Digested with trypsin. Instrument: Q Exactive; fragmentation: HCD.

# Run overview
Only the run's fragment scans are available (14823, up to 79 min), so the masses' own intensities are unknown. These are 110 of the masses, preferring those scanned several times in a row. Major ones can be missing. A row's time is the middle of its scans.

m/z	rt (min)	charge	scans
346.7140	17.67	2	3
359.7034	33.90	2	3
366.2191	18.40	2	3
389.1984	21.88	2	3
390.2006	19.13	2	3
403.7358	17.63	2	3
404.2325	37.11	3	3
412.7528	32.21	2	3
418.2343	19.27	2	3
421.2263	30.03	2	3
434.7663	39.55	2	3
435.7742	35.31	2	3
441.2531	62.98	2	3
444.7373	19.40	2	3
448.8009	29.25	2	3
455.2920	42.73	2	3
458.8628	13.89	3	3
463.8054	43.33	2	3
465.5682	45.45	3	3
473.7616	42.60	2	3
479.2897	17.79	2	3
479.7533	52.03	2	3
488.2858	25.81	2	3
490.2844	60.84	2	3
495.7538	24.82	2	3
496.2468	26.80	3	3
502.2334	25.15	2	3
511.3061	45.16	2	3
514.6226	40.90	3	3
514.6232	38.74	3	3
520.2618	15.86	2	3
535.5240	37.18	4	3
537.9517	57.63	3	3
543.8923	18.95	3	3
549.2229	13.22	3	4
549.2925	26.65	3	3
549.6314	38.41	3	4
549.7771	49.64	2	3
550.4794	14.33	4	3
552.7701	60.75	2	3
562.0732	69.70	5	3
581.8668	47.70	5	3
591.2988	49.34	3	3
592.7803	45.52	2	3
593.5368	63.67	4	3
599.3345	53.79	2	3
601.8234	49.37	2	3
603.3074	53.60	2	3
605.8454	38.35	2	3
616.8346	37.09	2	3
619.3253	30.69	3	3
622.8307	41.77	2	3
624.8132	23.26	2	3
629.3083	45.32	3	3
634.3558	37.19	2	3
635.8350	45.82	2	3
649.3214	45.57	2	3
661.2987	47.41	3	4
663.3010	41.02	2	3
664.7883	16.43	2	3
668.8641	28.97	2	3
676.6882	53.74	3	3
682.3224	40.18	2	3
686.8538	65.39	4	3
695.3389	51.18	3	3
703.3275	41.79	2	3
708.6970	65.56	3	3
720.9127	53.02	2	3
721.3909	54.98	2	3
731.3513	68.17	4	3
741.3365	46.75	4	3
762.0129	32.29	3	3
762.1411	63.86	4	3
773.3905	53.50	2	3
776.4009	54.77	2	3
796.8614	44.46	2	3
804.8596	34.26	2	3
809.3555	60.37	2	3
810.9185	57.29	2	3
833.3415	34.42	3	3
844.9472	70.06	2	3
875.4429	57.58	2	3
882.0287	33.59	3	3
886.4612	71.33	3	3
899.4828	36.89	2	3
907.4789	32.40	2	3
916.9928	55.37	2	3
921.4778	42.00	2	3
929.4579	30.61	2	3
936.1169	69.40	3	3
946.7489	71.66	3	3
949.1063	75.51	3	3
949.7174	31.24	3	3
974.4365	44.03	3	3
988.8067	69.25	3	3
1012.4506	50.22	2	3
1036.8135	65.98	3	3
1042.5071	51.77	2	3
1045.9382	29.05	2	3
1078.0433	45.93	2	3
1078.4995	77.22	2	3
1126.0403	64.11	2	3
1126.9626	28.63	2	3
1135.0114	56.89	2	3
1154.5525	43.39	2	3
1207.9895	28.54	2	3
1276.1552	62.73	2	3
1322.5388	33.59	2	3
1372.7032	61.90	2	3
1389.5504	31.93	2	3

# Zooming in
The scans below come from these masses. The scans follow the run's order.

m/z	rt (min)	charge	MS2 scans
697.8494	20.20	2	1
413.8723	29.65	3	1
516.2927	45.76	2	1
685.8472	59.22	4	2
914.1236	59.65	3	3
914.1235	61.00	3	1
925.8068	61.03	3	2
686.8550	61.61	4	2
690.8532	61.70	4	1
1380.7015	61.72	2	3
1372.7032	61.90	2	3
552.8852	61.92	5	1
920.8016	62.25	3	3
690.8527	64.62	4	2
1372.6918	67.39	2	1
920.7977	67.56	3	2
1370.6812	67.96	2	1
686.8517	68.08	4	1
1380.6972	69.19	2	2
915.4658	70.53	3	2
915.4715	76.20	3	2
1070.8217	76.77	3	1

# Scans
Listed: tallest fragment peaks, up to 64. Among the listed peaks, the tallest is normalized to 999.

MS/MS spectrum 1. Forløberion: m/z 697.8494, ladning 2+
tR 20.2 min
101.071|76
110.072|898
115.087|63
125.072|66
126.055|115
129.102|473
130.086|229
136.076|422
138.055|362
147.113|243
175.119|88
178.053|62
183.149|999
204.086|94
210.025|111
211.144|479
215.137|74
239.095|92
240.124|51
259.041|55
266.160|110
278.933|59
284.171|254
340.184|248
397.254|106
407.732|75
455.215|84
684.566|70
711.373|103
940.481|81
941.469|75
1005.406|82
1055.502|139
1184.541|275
Fragment assignments:
147.113 y1
284.171 y2
397.254 y3
711.373 y6
940.481 y9
1055.502 y10
1184.541 y11
211.144 b2
340.184 b3
455.215 b4
129.102 y1-H2O
130.086 y1-NH3
266.160 y2-H2O
183.149 a2
101.071 Q immonium
110.072 H immonium
Possible identities: {"PLEDGTAGEQLHK": "99%"}

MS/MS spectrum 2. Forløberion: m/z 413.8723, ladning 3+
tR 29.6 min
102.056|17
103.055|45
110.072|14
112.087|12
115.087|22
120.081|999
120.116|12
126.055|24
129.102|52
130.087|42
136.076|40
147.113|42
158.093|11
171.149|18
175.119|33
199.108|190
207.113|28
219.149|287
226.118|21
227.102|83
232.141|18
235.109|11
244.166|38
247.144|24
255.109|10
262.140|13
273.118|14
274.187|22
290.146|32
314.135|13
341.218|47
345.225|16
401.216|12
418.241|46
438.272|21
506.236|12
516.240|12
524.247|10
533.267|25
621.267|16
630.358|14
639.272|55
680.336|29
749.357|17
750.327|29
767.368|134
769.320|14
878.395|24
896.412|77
Fragment assignments:
147.113 y1
262.140 y2
418.241 y3
533.267 y4
680.336 y5
767.368 y6
896.412 y7
247.144 b2
129.102 y1-H2O
130.087 y1-NH3
401.216 y3-NH3
516.240 y4-NH3
749.357 y6-H2O
878.395 y7-H2O
219.149 a2
199.108 internal PE-CO
207.113 internal SF-CO
227.102 internal PE
235.109 internal SF
314.135 internal PES
506.236 internal SFDR
102.056 E immonium
112.087 R-NH3 immonium
120.081 F immonium
Possible identities: {"FVPESFDRDK": "99%"}

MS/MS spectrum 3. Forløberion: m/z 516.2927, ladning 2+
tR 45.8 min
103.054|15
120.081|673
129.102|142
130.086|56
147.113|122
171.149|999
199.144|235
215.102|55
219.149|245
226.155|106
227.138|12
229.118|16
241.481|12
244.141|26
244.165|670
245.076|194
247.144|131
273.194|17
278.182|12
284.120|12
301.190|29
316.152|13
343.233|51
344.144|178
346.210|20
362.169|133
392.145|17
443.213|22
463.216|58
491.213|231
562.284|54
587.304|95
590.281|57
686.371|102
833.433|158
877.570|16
Fragment assignments:
147.113 y1
244.165 y2
343.233 y3
587.304 y5
686.371 y6
833.433 y7
199.144 b2
346.210 b3
129.102 y1-H2O
130.086 y1-NH3
226.155 y2-H2O
227.138 y2-NH3
171.149 a2
215.102 internal VD
219.149 internal VF-CO
229.118 internal EV
245.076 internal DE
247.144 internal VF
344.144 internal VDE
362.169 internal FVD
443.213 internal VDEV
491.213 internal FVDE
120.081 F immonium
Possible identities: {"VVFVDEVPK": "99%"}

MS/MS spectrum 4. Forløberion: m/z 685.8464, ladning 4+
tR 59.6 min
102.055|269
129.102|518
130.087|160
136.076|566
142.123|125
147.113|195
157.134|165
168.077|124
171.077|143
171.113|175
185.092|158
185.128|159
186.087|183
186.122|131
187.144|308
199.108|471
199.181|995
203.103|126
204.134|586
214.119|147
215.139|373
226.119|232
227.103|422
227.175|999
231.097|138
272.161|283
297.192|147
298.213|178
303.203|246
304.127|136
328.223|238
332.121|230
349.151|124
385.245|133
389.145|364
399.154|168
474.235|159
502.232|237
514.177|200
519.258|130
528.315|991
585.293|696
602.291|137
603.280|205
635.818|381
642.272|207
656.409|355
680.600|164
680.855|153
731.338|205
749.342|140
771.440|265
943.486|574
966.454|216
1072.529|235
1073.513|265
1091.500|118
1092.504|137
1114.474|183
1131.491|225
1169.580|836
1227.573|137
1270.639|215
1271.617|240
Fragment assignments:
147.113 y1
204.134 y2
303.203 y3
528.315 y6
656.409 y7
771.440 y8
943.486 y10
1072.529 y11
1169.580 y12
585.293 y12 2+
1270.639 y13
635.818 y13 2+
186.087 b2
349.151 b3
519.258 b5
1131.491 b11
129.102 y1-H2O
130.087 y1-NH3
186.122 y2-H2O
168.077 b2-H2O
332.121 b3-NH3
389.145 b4-NH3
502.232 b5-NH3
602.291 b6-H2O
603.280 b6-NH3
1114.474 b11-NH3
157.134 internal AI-CO
171.113 internal GL
185.092 internal TT-H2O
185.128 internal AI
187.144 internal LT-CO
199.108 internal TP
199.181 internal IL-CO
203.103 internal TT
215.139 internal LT
226.119 internal PGA
227.103 internal PE
227.175 internal IL
272.161 internal GLT
298.213 internal AIL
328.223 internal LIT
385.245 internal SAIL
399.154 internal PEGD
514.177 internal PEGDD
642.272 internal PEGDDK
102.055 E immonium
136.076 Y immonium
Possible identities: {"QGYGLTETTSAILITPEGDDKPGAVGK with a sodium ion in place of a proton (+21.982 Da); the site is not settled": "90%"}

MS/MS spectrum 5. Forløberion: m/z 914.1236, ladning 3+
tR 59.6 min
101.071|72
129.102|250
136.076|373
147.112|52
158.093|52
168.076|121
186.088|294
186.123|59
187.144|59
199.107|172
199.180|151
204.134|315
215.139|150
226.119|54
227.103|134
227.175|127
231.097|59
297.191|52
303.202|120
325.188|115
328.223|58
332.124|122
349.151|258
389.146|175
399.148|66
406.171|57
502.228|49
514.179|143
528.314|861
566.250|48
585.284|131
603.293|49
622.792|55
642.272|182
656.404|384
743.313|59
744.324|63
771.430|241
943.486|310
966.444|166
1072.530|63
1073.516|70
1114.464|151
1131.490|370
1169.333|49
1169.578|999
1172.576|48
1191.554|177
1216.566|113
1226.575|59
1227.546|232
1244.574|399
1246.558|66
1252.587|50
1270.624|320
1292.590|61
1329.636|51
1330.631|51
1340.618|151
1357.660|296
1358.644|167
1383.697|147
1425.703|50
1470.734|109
Same neutral mass as scan 4, at another charge and at about the same time. Shared peaks include scan 4's y3, y6, y7, y8, y10, y11, y12 and y13.
Fragment assignments:
147.112 y1
204.134 y2
303.202 y3
528.314 y6
656.404 y7
771.430 y8
943.486 y10
1072.530 y11
1169.578 y12
1270.624 y13
1383.697 y14
186.088 b2
349.151 b3
406.171 b4
1131.490 b11
1244.574 b12
1357.660 b13
1470.734 b14
129.102 y1-H2O
186.123 y2-H2O
168.076 b2-H2O
332.124 b3-NH3
389.146 b4-NH3
502.228 b5-NH3
1114.464 b11-NH3
1226.575 b12-H2O
1227.546 b12-NH3
101.071 a1
158.093 a2
187.144 internal LT-CO
199.107 internal TP
199.180 internal IL-CO
215.139 internal LT
226.119 internal PGA
227.103 internal PE
227.175 internal IL
325.188 internal PGAV
328.223 internal LIT
399.148 internal PEGD
514.179 internal PEGDD
642.272 internal PEGDDK
136.076 Y immonium
Possible identities: {"QGYGLTETTSAILITPEGDDKPGAVGK + a sodium ion in place of a proton (+21.982 Da) (site open)": "90%"}

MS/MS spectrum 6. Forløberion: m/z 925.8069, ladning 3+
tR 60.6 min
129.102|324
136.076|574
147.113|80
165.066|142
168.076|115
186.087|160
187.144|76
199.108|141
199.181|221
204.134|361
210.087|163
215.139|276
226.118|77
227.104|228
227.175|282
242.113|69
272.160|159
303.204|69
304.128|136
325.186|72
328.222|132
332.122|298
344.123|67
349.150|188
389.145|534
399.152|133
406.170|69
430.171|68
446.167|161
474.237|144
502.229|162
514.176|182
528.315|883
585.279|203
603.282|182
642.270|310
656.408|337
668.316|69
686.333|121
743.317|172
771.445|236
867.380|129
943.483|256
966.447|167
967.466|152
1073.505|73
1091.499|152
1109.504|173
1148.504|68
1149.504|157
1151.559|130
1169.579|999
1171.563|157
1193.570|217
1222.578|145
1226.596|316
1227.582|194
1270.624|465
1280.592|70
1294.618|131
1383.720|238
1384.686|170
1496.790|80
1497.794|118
Fragment assignments: no assignments
Possible identities: unidentified

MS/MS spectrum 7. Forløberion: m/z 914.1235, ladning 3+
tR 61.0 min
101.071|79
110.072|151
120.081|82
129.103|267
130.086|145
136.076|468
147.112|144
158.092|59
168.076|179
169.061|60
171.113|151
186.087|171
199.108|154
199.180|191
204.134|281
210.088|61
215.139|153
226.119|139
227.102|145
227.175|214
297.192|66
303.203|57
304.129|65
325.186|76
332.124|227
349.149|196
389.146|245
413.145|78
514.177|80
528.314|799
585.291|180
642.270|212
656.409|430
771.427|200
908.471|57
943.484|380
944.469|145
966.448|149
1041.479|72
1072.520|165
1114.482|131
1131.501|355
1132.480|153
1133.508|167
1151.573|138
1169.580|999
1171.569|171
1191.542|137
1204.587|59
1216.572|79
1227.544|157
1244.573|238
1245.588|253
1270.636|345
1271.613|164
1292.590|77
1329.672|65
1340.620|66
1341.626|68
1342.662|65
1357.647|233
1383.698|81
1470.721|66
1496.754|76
Same precursor as scan 5. Shared peaks include scan 5's y6, y7, y8, y10, y11, y12, y13 and y14.
Fragment assignments:
147.112 y1
204.134 y2
303.203 y3
528.314 y6
656.409 y7
771.427 y8
943.484 y10
1072.520 y11
1169.580 y12
585.291 y12 2+
1270.636 y13
1383.698 y14
186.087 b2
349.149 b3
1131.501 b11
1244.573 b12
1357.647 b13
1470.721 b14
129.103 y1-H2O
130.086 y1-NH3
1151.573 y12-H2O
168.076 b2-H2O
169.061 b2-NH3
332.124 b3-NH3
389.146 b4-NH3
1114.482 b11-NH3
1227.544 b12-NH3
1340.620 b13-NH3
101.071 a1
158.092 a2
1216.572 a12
1329.672 a13
171.113 internal GL
199.108 internal TP
199.180 internal IL-CO
215.139 internal LT
226.119 internal PGA
227.102 internal PE
227.175 internal IL
325.186 internal PGAV
514.177 internal PEGDD
642.270 internal PEGDDK
136.076 Y immonium
1341.626 b13-NH3 isotope
Possible identities: {"QGYGLTETTSAILITPEGDDKPGAVGK, carrying a sodium ion in place of a proton (+21.982 Da) at an undetermined site": "90%"}

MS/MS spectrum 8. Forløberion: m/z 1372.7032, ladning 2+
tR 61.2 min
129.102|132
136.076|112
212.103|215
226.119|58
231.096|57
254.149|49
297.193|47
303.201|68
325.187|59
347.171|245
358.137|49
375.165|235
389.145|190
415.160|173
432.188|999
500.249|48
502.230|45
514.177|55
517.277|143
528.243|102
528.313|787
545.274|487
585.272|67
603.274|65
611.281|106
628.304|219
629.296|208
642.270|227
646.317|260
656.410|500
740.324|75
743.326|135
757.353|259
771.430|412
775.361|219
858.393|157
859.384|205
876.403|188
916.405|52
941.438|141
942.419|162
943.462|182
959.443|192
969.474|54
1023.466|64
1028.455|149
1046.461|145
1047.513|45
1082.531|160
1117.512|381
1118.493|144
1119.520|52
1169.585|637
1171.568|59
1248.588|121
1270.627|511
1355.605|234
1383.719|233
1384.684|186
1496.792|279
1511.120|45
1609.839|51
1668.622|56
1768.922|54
Compared with scan 4, this peptide measures about 4.04 Da heavier. The peaks in common include scan 4's y3, y6, y7, y8, y12 and y13.
Fragment assignments:
303.201 y3
528.313 y6
656.410 y7
771.430 y8
1169.585 y12
1270.627 y13
1383.719 y14
1496.792 y15
212.103 b2
375.165 b3
432.188 b4
545.274 b5
646.317 b6
775.361 b7
876.403 b8
129.102 y1-H2O
358.137 b3-NH3
415.160 b4-NH3
528.243 b5-NH3
628.304 b6-H2O
629.296 b6-NH3
757.353 b7-H2O
858.393 b8-H2O
859.384 b8-NH3
959.443 b9-H2O
1046.461 b10-H2O
1117.512 b11-H2O
1118.493 b11-NH3
347.171 a3
517.277 a5
226.119 internal PGA
231.096 internal TE
325.187 internal PGAV
514.177 internal PEGDD
642.270 internal PEGDDK
136.076 Y immonium
Possible identities: {"[Delta:H(2)C(2)]-QGYGLTETTSAILITPEGDDKPGAVGK": "90%"}

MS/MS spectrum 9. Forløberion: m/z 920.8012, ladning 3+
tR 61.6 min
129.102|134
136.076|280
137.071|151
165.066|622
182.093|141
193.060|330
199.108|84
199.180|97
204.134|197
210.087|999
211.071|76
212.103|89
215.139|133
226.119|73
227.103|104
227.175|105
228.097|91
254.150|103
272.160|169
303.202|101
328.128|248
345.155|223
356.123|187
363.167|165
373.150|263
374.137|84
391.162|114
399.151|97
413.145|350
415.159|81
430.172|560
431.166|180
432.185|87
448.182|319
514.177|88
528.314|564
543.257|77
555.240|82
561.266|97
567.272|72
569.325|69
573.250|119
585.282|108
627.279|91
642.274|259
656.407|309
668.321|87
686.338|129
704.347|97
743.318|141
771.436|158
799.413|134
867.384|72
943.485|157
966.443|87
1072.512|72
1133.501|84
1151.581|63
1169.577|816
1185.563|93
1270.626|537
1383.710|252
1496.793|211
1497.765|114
Against scan 8, this peptide measures about 15.99 Da heavier. The peaks in common include scan 8's y3, y6, y7, y8, y12, y13, y14 and y15. Moved by the same mass: scan 8's b2 to 228.097, b3 to 391.162, b4 to 448.182, b5 to 561.266.
Fragment assignments:
204.134 y2
303.202 y3
528.314 y6
656.407 y7
771.436 y8
943.485 y10
1169.577 y12
1270.626 y13
1383.710 y14
1496.793 y15
228.097 b2
391.162 b3
448.182 b4
561.266 b5
129.102 y1-H2O
210.087 b2-H2O
211.071 b2-NH3
373.150 b3-H2O
374.137 b3-NH3
430.172 b4-H2O
543.257 b5-H2O
1133.501 b11-H2O
1185.563 b23-NH3 2+
363.167 a3
199.108 internal TP
199.180 internal IL-CO
215.139 internal LT
226.119 internal PGA
227.103 internal PE
227.175 internal IL
254.150 internal GLT-H2O
272.160 internal GLT
399.151 internal PEGD
514.177 internal PEGDD
642.274 internal PEGDDK
136.076 Y immonium
Possible identities: {"[Acetyl]-QGYGLTETTSAILITPEGDDKPGAVGK": "50%"}

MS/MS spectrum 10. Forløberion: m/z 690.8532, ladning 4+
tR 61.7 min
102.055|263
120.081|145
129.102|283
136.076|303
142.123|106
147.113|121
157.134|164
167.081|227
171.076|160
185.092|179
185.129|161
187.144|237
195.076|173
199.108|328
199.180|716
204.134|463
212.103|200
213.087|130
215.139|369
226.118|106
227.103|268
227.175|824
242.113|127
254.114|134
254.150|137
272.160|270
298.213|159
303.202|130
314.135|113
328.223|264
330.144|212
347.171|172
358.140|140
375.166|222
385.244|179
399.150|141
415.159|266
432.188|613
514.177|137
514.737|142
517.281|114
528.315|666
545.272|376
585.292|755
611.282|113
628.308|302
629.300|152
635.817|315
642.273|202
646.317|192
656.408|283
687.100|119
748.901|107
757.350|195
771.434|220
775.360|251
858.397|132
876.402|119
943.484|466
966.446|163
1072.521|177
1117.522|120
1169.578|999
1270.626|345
Fragment assignments:
147.113 y1
204.134 y2
303.202 y3
528.315 y6
656.408 y7
771.434 y8
943.484 y10
1072.521 y11
1169.578 y12
585.292 y12 2+
1270.626 y13
635.817 y13 2+
748.901 y15 2+
171.076 b1
129.102 y1-H2O
226.118 internal PGA
254.150 internal GLT-H2O
272.160 internal GLT
298.213 internal AIL
328.223 internal LIT
385.244 internal SAIL
399.150 internal PEGD
514.177 internal PEGDD
642.273 internal PEGDDK
102.055 E immonium
136.076 Y immonium
Possible identities: {"[Acetyl]-QGYGLTETTSAILITPEGDDKPGAVGK": "35%"}

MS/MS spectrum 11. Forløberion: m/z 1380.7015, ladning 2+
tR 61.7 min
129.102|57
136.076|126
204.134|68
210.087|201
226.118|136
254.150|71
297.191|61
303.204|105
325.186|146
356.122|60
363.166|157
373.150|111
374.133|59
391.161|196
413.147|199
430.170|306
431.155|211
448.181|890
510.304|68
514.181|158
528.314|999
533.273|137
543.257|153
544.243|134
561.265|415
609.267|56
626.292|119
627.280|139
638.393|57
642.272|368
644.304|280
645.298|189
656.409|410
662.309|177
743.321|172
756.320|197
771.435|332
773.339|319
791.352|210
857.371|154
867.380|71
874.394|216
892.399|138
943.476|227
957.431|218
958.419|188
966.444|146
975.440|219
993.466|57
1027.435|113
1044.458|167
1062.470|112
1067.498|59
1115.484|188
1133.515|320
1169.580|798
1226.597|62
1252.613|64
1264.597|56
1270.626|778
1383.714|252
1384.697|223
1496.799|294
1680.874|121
Against scan 8, the neutral mass is about 16.00 Da heavier. Shared peaks include scan 8's y3, y6, y7, y8, y12, y13, y14 and y15. Moved by the same mass: that scan's b3 to 391.161, b4 to 448.181, b5 to 561.265, b6 to 662.309, b7 to 791.352.
Fragment assignments:
204.134 y2
303.204 y3
528.314 y6
656.409 y7
771.435 y8
943.476 y10
1169.580 y12
1270.626 y13
1383.714 y14
1496.799 y15
391.161 b3
448.181 b4
561.265 b5
662.309 b6
791.352 b7
892.399 b8
993.466 b9
1264.597 b12
129.102 y1-H2O
1252.613 y13-H2O
210.087 b2-H2O
373.150 b3-H2O
374.133 b3-NH3
430.170 b4-H2O
431.155 b4-NH3
543.257 b5-H2O
544.243 b5-NH3
644.304 b6-H2O
645.298 b6-NH3
773.339 b7-H2O
874.394 b8-H2O
975.440 b9-H2O
1062.470 b10-H2O
1133.515 b11-H2O
363.166 a3
533.273 a5
226.118 internal PGA
325.186 internal PGAV
642.272 internal PEGDDK
136.076 Y immonium
Possible identities: {"[Acetyl]-QGYGLTETTSAILITPEGDDKPGAVGK": "90%"}

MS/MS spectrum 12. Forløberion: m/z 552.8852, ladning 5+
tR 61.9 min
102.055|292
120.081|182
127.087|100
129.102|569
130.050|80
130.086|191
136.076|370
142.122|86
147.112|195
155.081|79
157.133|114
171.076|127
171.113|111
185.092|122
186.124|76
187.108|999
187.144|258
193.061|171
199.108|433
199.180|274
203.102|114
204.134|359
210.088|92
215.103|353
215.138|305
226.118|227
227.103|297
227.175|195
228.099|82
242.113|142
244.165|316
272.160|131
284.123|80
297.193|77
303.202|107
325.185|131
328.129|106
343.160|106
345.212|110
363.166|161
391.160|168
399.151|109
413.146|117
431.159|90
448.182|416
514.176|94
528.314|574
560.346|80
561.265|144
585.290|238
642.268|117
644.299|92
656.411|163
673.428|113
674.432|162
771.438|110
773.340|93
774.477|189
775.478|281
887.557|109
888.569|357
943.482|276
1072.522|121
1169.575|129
Same neutral mass as scan 11, at another charge and at about the same time. Shared peaks include scan 11's b5, y2, y3, y6, y7, y8, y10 and y12.
Fragment assignments:
147.112 y1
204.134 y2
303.202 y3
528.314 y6
656.411 y7
771.438 y8
943.482 y10
1072.522 y11
1169.575 y12
585.290 y12 2+
171.076 b1
228.099 b2
391.160 b3
448.182 b4
561.265 b5
129.102 y1-H2O
130.086 y1-NH3
186.124 y2-H2O
187.108 y2-NH3
210.088 b2-H2O
431.159 b4-NH3
644.299 b6-H2O
773.340 b7-H2O
363.166 a3
127.087 internal PG-CO
155.081 internal PG
171.113 internal GL
185.092 internal TT-H2O
187.144 internal LT-CO
199.108 internal TP
199.180 internal IL-CO
203.102 internal TT
215.138 internal LT
226.118 internal PGA
227.103 internal PE
227.175 internal IL
272.160 internal GLT
284.123 internal PEG
325.185 internal PGAV
399.151 internal PEGD
514.176 internal PEGDD
642.268 internal PEGDDK
102.055 E immonium
136.076 Y immonium
Possible identities: {"[Acetyl]-QGYGLTETTSAILITPEGDDKPGAVGK": "90%"}

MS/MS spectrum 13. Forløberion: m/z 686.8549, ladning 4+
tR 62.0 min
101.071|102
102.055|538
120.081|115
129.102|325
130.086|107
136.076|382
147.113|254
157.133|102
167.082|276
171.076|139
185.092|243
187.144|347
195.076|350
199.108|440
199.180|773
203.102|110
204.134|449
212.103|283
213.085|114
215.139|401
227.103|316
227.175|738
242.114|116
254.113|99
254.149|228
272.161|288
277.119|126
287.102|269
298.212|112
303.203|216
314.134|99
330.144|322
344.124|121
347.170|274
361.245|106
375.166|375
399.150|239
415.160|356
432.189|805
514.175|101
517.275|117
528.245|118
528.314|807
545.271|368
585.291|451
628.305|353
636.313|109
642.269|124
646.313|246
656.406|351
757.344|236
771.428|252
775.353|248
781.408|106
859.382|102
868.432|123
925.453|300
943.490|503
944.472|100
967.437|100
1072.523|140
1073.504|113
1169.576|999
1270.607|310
The same neutral mass as scan 8, at another charge. Recurring here: scan 8's b6, b7, y3, y6, y7, y8, y12 and y13.
Fragment assignments:
147.113 y1
204.134 y2
303.203 y3
528.314 y6
656.406 y7
771.428 y8
943.490 y10
1072.523 y11
1169.576 y12
585.291 y12 2+
1270.607 y13
212.103 b2
375.166 b3
432.189 b4
545.271 b5
646.313 b6
775.353 b7
129.102 y1-H2O
130.086 y1-NH3
195.076 b2-NH3
415.160 b4-NH3
528.245 b5-NH3
628.305 b6-H2O
757.344 b7-H2O
859.382 b8-NH3
347.170 a3
517.275 a5
185.092 internal TT-H2O
187.144 internal LT-CO
199.108 internal TP
199.180 internal IL-CO
203.102 internal TT
215.139 internal LT
227.103 internal PE
227.175 internal IL
254.149 internal GLT-H2O
272.161 internal GLT
298.212 internal AIL
399.150 internal PEGD
514.175 internal PEGDD
642.269 internal PEGDDK
101.071 Q immonium
102.055 E immonium
136.076 Y immonium
Possible identities: {"[Delta:H(2)C(2)]-QGYGLTETTSAILITPEGDDKPGAVGK": "90%"}

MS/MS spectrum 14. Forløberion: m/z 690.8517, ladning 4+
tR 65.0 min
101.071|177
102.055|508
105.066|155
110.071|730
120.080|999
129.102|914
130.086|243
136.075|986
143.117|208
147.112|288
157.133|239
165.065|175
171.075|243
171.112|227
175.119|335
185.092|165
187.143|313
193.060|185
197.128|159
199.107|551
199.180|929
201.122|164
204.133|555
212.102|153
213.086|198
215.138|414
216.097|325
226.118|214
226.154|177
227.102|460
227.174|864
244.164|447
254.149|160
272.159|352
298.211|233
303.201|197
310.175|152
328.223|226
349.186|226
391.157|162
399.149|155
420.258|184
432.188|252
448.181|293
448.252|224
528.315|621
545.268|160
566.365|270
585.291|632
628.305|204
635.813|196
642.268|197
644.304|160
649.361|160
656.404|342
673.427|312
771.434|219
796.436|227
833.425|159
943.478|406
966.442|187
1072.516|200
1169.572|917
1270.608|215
Same neutral mass as scan 11, in a different charge state, but 3 min later. Shared peaks include that scan's y2, y3, y6, y7, y8, y10, y12 and y13.
Fragment assignments:
147.112 y1
204.133 y2
303.201 y3
528.315 y6
656.404 y7
771.434 y8
943.478 y10
1072.516 y11
1169.572 y12
585.291 y12 2+
1270.608 y13
635.813 y13 2+
171.075 b1
391.157 b3
448.181 b4
129.102 y1-H2O
130.086 y1-NH3
796.436 y16-H2O 2+
644.304 b6-H2O
226.118 internal PGA
254.149 internal GLT-H2O
272.159 internal GLT
298.211 internal AIL
328.223 internal LIT
399.149 internal PEGD
642.268 internal PEGDDK
101.071 Q immonium
102.055 E immonium
136.075 Y immonium
Possible identities: {"[Acetyl]-QGYGLTETTSAILITPEGDDKPGAVGK": "90%"}

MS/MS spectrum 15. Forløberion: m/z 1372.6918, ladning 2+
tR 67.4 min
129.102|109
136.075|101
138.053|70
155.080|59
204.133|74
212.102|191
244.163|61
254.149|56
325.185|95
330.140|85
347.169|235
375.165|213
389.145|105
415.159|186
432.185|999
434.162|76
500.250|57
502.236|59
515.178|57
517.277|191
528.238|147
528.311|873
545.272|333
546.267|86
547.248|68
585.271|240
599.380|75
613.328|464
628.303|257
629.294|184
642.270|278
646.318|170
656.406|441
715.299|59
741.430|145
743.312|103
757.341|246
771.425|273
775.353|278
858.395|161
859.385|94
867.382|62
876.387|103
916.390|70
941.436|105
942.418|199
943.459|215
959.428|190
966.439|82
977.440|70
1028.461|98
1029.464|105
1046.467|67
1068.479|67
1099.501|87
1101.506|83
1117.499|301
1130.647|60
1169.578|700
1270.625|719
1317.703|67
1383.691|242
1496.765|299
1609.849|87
Same neutral mass as scan 13, in a different charge state, but 5 min later. Shared peaks include scan 13's b6, b7, y2, y6, y7, y8, y12 and y13.
Fragment assignments:
204.133 y2
528.311 y6
656.406 y7
771.425 y8
1169.578 y12
1270.625 y13
1383.691 y14
1496.765 y15
1609.849 y16
155.080 b1
212.102 b2
375.165 b3
432.185 b4
545.272 b5
646.318 b6
775.353 b7
977.440 b9
129.102 y1-H2O
415.159 b4-NH3
528.238 b5-NH3
628.303 b6-H2O
629.294 b6-NH3
757.341 b7-H2O
858.395 b8-H2O
859.385 b8-NH3
959.428 b9-H2O
1046.467 b10-H2O
1117.499 b11-H2O
347.169 a3
517.277 a5
325.185 internal PGAV
642.270 internal PEGDDK
136.075 Y immonium
Possible identities: {"[Delta:H(2)C(2)]-QGYGLTETTSAILITPEGDDKPGAVGK": "90%"}

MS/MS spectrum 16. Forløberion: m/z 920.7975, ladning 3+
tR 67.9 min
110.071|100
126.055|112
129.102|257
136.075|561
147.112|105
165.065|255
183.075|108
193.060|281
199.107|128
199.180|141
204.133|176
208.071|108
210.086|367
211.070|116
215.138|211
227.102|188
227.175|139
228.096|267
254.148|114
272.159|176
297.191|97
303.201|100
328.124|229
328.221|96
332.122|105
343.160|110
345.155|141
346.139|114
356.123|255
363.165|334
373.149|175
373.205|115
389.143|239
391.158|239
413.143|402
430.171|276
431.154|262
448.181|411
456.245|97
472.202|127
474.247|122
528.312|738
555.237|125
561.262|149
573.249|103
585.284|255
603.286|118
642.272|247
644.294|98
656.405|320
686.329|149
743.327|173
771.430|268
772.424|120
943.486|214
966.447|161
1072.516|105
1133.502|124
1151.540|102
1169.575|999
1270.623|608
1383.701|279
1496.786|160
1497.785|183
Same neutral mass as scan 14, at another charge, but 3 min later. Recurring here: scan 14's y6, y7, y8, y10, y11, y12, y12 2+ and y13.
Fragment assignments:
147.112 y1
204.133 y2
303.201 y3
528.312 y6
656.405 y7
771.430 y8
943.486 y10
1072.516 y11
1169.575 y12
585.284 y12 2+
1270.623 y13
1383.701 y14
1496.786 y15
228.096 b2
391.158 b3
448.181 b4
561.262 b5
129.102 y1-H2O
210.086 b2-H2O
211.070 b2-NH3
373.149 b3-H2O
430.171 b4-H2O
431.154 b4-NH3
644.294 b6-H2O
1133.502 b11-H2O
363.165 a3
199.107 internal TP
199.180 internal IL-CO
215.138 internal LT
227.102 internal PE
227.175 internal IL
254.148 internal GLT-H2O
272.159 internal GLT
328.221 internal LIT
373.205 internal TSAI
642.272 internal PEGDDK
136.075 Y immonium
1497.785 y15 isotope
Possible identities: {"[Acetyl]-QGYGLTETTSAILITPEGDDKPGAVGK": "80%"}

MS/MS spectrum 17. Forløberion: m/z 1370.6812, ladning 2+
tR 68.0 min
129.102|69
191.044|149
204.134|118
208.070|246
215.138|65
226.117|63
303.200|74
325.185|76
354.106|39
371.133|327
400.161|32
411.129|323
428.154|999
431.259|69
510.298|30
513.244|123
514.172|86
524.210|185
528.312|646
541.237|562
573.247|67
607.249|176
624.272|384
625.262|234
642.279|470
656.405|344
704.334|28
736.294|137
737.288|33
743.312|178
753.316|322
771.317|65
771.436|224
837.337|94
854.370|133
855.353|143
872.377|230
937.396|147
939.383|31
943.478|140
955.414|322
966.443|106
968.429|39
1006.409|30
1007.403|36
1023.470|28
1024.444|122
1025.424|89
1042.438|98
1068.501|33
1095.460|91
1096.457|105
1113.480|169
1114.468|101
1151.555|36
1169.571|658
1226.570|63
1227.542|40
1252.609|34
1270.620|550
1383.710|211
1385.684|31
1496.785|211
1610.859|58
Fragment assignments: no assignments
Possible identities: unknown

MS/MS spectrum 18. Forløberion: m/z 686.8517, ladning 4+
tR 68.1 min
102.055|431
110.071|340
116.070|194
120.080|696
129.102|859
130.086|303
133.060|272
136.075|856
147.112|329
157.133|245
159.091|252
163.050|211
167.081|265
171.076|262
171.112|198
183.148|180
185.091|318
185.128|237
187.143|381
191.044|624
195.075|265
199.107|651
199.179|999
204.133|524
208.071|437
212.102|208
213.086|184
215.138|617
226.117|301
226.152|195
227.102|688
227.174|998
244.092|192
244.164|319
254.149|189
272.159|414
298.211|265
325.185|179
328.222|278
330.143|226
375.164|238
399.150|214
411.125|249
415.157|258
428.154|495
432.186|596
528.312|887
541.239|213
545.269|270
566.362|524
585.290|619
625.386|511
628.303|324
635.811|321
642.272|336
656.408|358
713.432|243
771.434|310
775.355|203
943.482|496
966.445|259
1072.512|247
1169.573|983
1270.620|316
Same neutral mass as scan 15, in a different charge state. Recurring here: that scan's b5, b7, y2, y6, y7, y8, y12 and y13.
Fragment assignments:
147.112 y1
204.133 y2
528.312 y6
656.408 y7
771.434 y8
943.482 y10
1072.512 y11
1169.573 y12
585.290 y12 2+
1270.620 y13
635.811 y13 2+
212.102 b2
375.164 b3
432.186 b4
545.269 b5
775.355 b7
129.102 y1-H2O
130.086 y1-NH3
195.075 b2-NH3
415.157 b4-NH3
628.303 b6-H2O
226.117 internal PGA
254.149 internal GLT-H2O
272.159 internal GLT
298.211 internal AIL
325.185 internal PGAV
328.222 internal LIT
399.150 internal PEGD
642.272 internal PEGDDK
102.055 E immonium
136.075 Y immonium
Possible identities: {"[Delta:H(2)C(2)]-QGYGLTETTSAILITPEGDDKPGAVGK": "90%"}

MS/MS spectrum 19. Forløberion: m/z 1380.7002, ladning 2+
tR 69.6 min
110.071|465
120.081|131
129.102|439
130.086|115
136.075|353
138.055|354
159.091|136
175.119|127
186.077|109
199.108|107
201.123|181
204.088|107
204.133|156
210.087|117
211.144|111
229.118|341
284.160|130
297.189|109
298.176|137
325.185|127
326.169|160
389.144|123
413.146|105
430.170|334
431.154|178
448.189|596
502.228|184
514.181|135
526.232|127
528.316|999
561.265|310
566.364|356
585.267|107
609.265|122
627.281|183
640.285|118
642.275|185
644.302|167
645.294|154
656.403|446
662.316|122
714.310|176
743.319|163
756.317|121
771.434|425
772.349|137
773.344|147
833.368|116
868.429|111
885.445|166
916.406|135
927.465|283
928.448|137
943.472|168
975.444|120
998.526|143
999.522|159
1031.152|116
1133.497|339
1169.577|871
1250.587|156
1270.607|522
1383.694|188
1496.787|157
Fragment assignments:
204.133 y2
528.316 y6
656.403 y7
771.434 y8
943.472 y10
1169.577 y12
1270.607 y13
1383.694 y14
1496.787 y15
448.189 b4
561.265 b5
662.316 b6
129.102 y1-H2O
130.086 y1-NH3
210.087 b2-H2O
430.170 b4-H2O
431.154 b4-NH3
644.302 b6-H2O
645.294 b6-NH3
773.344 b7-H2O
975.444 b9-H2O
1133.497 b11-H2O
199.108 internal TP
325.185 internal PGAV
136.075 Y immonium
Possible identities: {"[Acetyl]-QGYGLTETTSAILITPEGDDKPGAVGK": "40%"}

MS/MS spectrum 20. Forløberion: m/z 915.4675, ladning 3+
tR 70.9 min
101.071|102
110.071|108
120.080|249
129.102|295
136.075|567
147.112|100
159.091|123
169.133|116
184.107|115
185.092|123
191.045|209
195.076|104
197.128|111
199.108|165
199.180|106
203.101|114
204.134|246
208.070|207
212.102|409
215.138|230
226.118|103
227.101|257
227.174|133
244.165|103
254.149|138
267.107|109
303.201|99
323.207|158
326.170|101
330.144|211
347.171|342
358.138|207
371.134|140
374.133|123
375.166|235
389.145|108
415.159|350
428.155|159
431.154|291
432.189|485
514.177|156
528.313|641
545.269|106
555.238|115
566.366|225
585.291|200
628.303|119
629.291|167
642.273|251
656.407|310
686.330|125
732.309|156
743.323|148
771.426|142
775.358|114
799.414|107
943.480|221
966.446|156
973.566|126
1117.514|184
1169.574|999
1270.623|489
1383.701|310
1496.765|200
Same neutral mass as scan 18, at another charge, but 3 min later. The peaks in common include that scan's y2, y6, y7, y8, y10, y12, y12 2+ and y13.
Fragment assignments:
147.112 y1
204.134 y2
303.201 y3
528.313 y6
656.407 y7
771.426 y8
943.480 y10
1169.574 y12
585.291 y12 2+
1270.623 y13
1383.701 y14
212.102 b2
375.166 b3
432.189 b4
545.269 b5
775.358 b7
129.102 y1-H2O
195.076 b2-NH3
358.138 b3-NH3
415.159 b4-NH3
628.303 b6-H2O
629.291 b6-NH3
1117.514 b11-H2O
184.107 a2
347.171 a3
185.092 internal TT-H2O
197.128 internal LT-H2O
199.108 internal TP
199.180 internal IL-CO
203.101 internal TT
215.138 internal LT
226.118 internal PGA
227.101 internal PE
227.174 internal IL
514.177 internal PEGDD
642.273 internal PEGDDK
101.071 Q immonium
136.075 Y immonium
Possible identities: {"[Delta:H(2)C(2)]-QGYGLTETTSAILITPEGDDKPGAVGK": "90%"}

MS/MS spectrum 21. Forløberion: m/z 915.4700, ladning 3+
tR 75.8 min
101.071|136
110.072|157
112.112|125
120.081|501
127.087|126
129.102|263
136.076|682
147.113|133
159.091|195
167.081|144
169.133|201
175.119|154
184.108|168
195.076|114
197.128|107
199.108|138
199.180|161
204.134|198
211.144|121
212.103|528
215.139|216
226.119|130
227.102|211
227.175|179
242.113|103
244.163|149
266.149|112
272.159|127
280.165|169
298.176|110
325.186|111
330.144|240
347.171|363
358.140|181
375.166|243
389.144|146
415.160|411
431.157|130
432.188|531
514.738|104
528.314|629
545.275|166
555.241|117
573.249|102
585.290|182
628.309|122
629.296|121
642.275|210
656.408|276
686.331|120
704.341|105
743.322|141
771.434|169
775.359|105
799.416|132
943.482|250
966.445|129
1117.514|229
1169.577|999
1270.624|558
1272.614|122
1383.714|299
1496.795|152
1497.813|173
Same neutral mass as scan 13, at another charge, but 14 min later. Shared peaks include scan 13's y2, y6, y7, y8, y10, y12, y12 2+ and y13.
Fragment assignments:
147.113 y1
204.134 y2
528.314 y6
656.408 y7
771.434 y8
943.482 y10
1169.577 y12
585.290 y12 2+
1270.624 y13
1383.714 y14
1496.795 y15
212.103 b2
375.166 b3
432.188 b4
545.275 b5
775.359 b7
129.102 y1-H2O
195.076 b2-NH3
358.140 b3-NH3
415.160 b4-NH3
628.309 b6-H2O
629.296 b6-NH3
1117.514 b11-H2O
127.087 a1
184.108 a2
347.171 a3
197.128 internal LT-H2O
199.108 internal TP
199.180 internal IL-CO
215.139 internal LT
226.119 internal PGA
227.102 internal PE
227.175 internal IL
272.159 internal GLT
325.186 internal PGAV
642.275 internal PEGDDK
101.071 Q immonium
136.076 Y immonium
Possible identities: {"[Delta:H(2)C(2)]-QGYGLTETTSAILITPEGDDKPGAVGK": "90%"}

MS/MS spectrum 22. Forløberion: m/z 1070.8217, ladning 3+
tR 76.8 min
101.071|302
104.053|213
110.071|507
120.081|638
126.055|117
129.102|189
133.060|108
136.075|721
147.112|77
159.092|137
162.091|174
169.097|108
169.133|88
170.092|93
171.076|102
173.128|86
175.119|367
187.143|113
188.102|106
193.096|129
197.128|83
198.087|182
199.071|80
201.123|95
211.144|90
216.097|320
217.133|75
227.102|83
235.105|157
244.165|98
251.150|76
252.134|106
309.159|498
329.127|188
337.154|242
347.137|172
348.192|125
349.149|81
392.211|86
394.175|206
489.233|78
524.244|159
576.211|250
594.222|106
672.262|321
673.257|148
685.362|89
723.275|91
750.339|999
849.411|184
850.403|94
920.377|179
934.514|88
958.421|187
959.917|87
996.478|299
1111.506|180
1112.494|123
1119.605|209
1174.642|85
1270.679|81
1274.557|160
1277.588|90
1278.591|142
Fragment assignments:
175.119 y1
524.244 y4
750.339 y6
849.411 y7
996.478 y8
1111.506 y9
1274.557 y10
216.097 b2
347.137 b3
958.421 b8
198.087 b2-H2O
199.071 b2-NH3
329.127 b3-H2O
594.222 b5-NH3
1277.588 b11-H2O
1278.591 b11-NH3
101.071 a1
188.102 a2
169.133 internal VP-CO
173.128 internal VT-CO
197.128 internal VP
201.123 internal VT
211.144 internal LP
227.102 internal PE
251.150 internal HL
252.134 internal PPG
348.192 internal TFV
104.053 M immonium
110.071 H immonium
120.081 F immonium
136.075 Y immonium
Possible identities: {"QSMYTFVTSHLPPGFNEYDFVPESFDR": "90%"}

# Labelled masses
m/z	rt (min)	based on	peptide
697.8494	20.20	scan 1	PLEDGTAGEQLHK
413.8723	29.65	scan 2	FVPESFDRDK
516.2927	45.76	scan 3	VVFVDEVPK
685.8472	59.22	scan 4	QGYGLTETTSAILITPEGDDKPGAVGK with a sodium ion in place of a proton (+21.982 Da) (unlocalised)
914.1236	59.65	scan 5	QGYGLTETTSAILITPEGDDKPGAVGK, carrying a sodium ion in place of a proton (+21.982 Da) at an undetermined site
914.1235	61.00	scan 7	QGYGLTETTSAILITPEGDDKPGAVGK and a sodium ion in place of a proton (+21.982 Da), position not fixed by the fragments
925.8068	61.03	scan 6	unlabelled
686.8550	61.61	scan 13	[Delta:H(2)C(2)]-QGYGLTETTSAILITPEGDDKPGAVGK
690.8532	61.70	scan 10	[Acetyl]-QGYGLTETTSAILITPEGDDKPGAVGK (only a guess)
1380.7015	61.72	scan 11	[Acetyl]-QGYGLTETTSAILITPEGDDKPGAVGK
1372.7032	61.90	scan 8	[Delta:H(2)C(2)]-QGYGLTETTSAILITPEGDDKPGAVGK
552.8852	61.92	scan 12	[Acetyl]-QGYGLTETTSAILITPEGDDKPGAVGK
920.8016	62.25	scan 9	[Acetyl]-QGYGLTETTSAILITPEGDDKPGAVGK (uncertain)
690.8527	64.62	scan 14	[Acetyl]-QGYGLTETTSAILITPEGDDKPGAVGK
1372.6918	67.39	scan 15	[Delta:H(2)C(2)]-QGYGLTETTSAILITPEGDDKPGAVGK
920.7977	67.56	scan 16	[Acetyl]-QGYGLTETTSAILITPEGDDKPGAVGK (uncertain)
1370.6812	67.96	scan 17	unlabelled
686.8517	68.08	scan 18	[Delta:H(2)C(2)]-QGYGLTETTSAILITPEGDDKPGAVGK
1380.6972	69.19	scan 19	[Acetyl]-QGYGLTETTSAILITPEGDDKPGAVGK (only a guess)
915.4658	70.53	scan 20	[Delta:H(2)C(2)]-QGYGLTETTSAILITPEGDDKPGAVGK
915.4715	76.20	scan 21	[Delta:H(2)C(2)]-QGYGLTETTSAILITPEGDDKPGAVGK
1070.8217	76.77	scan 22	QSMYTFVTSHLPPGFNEYDFVPESFDR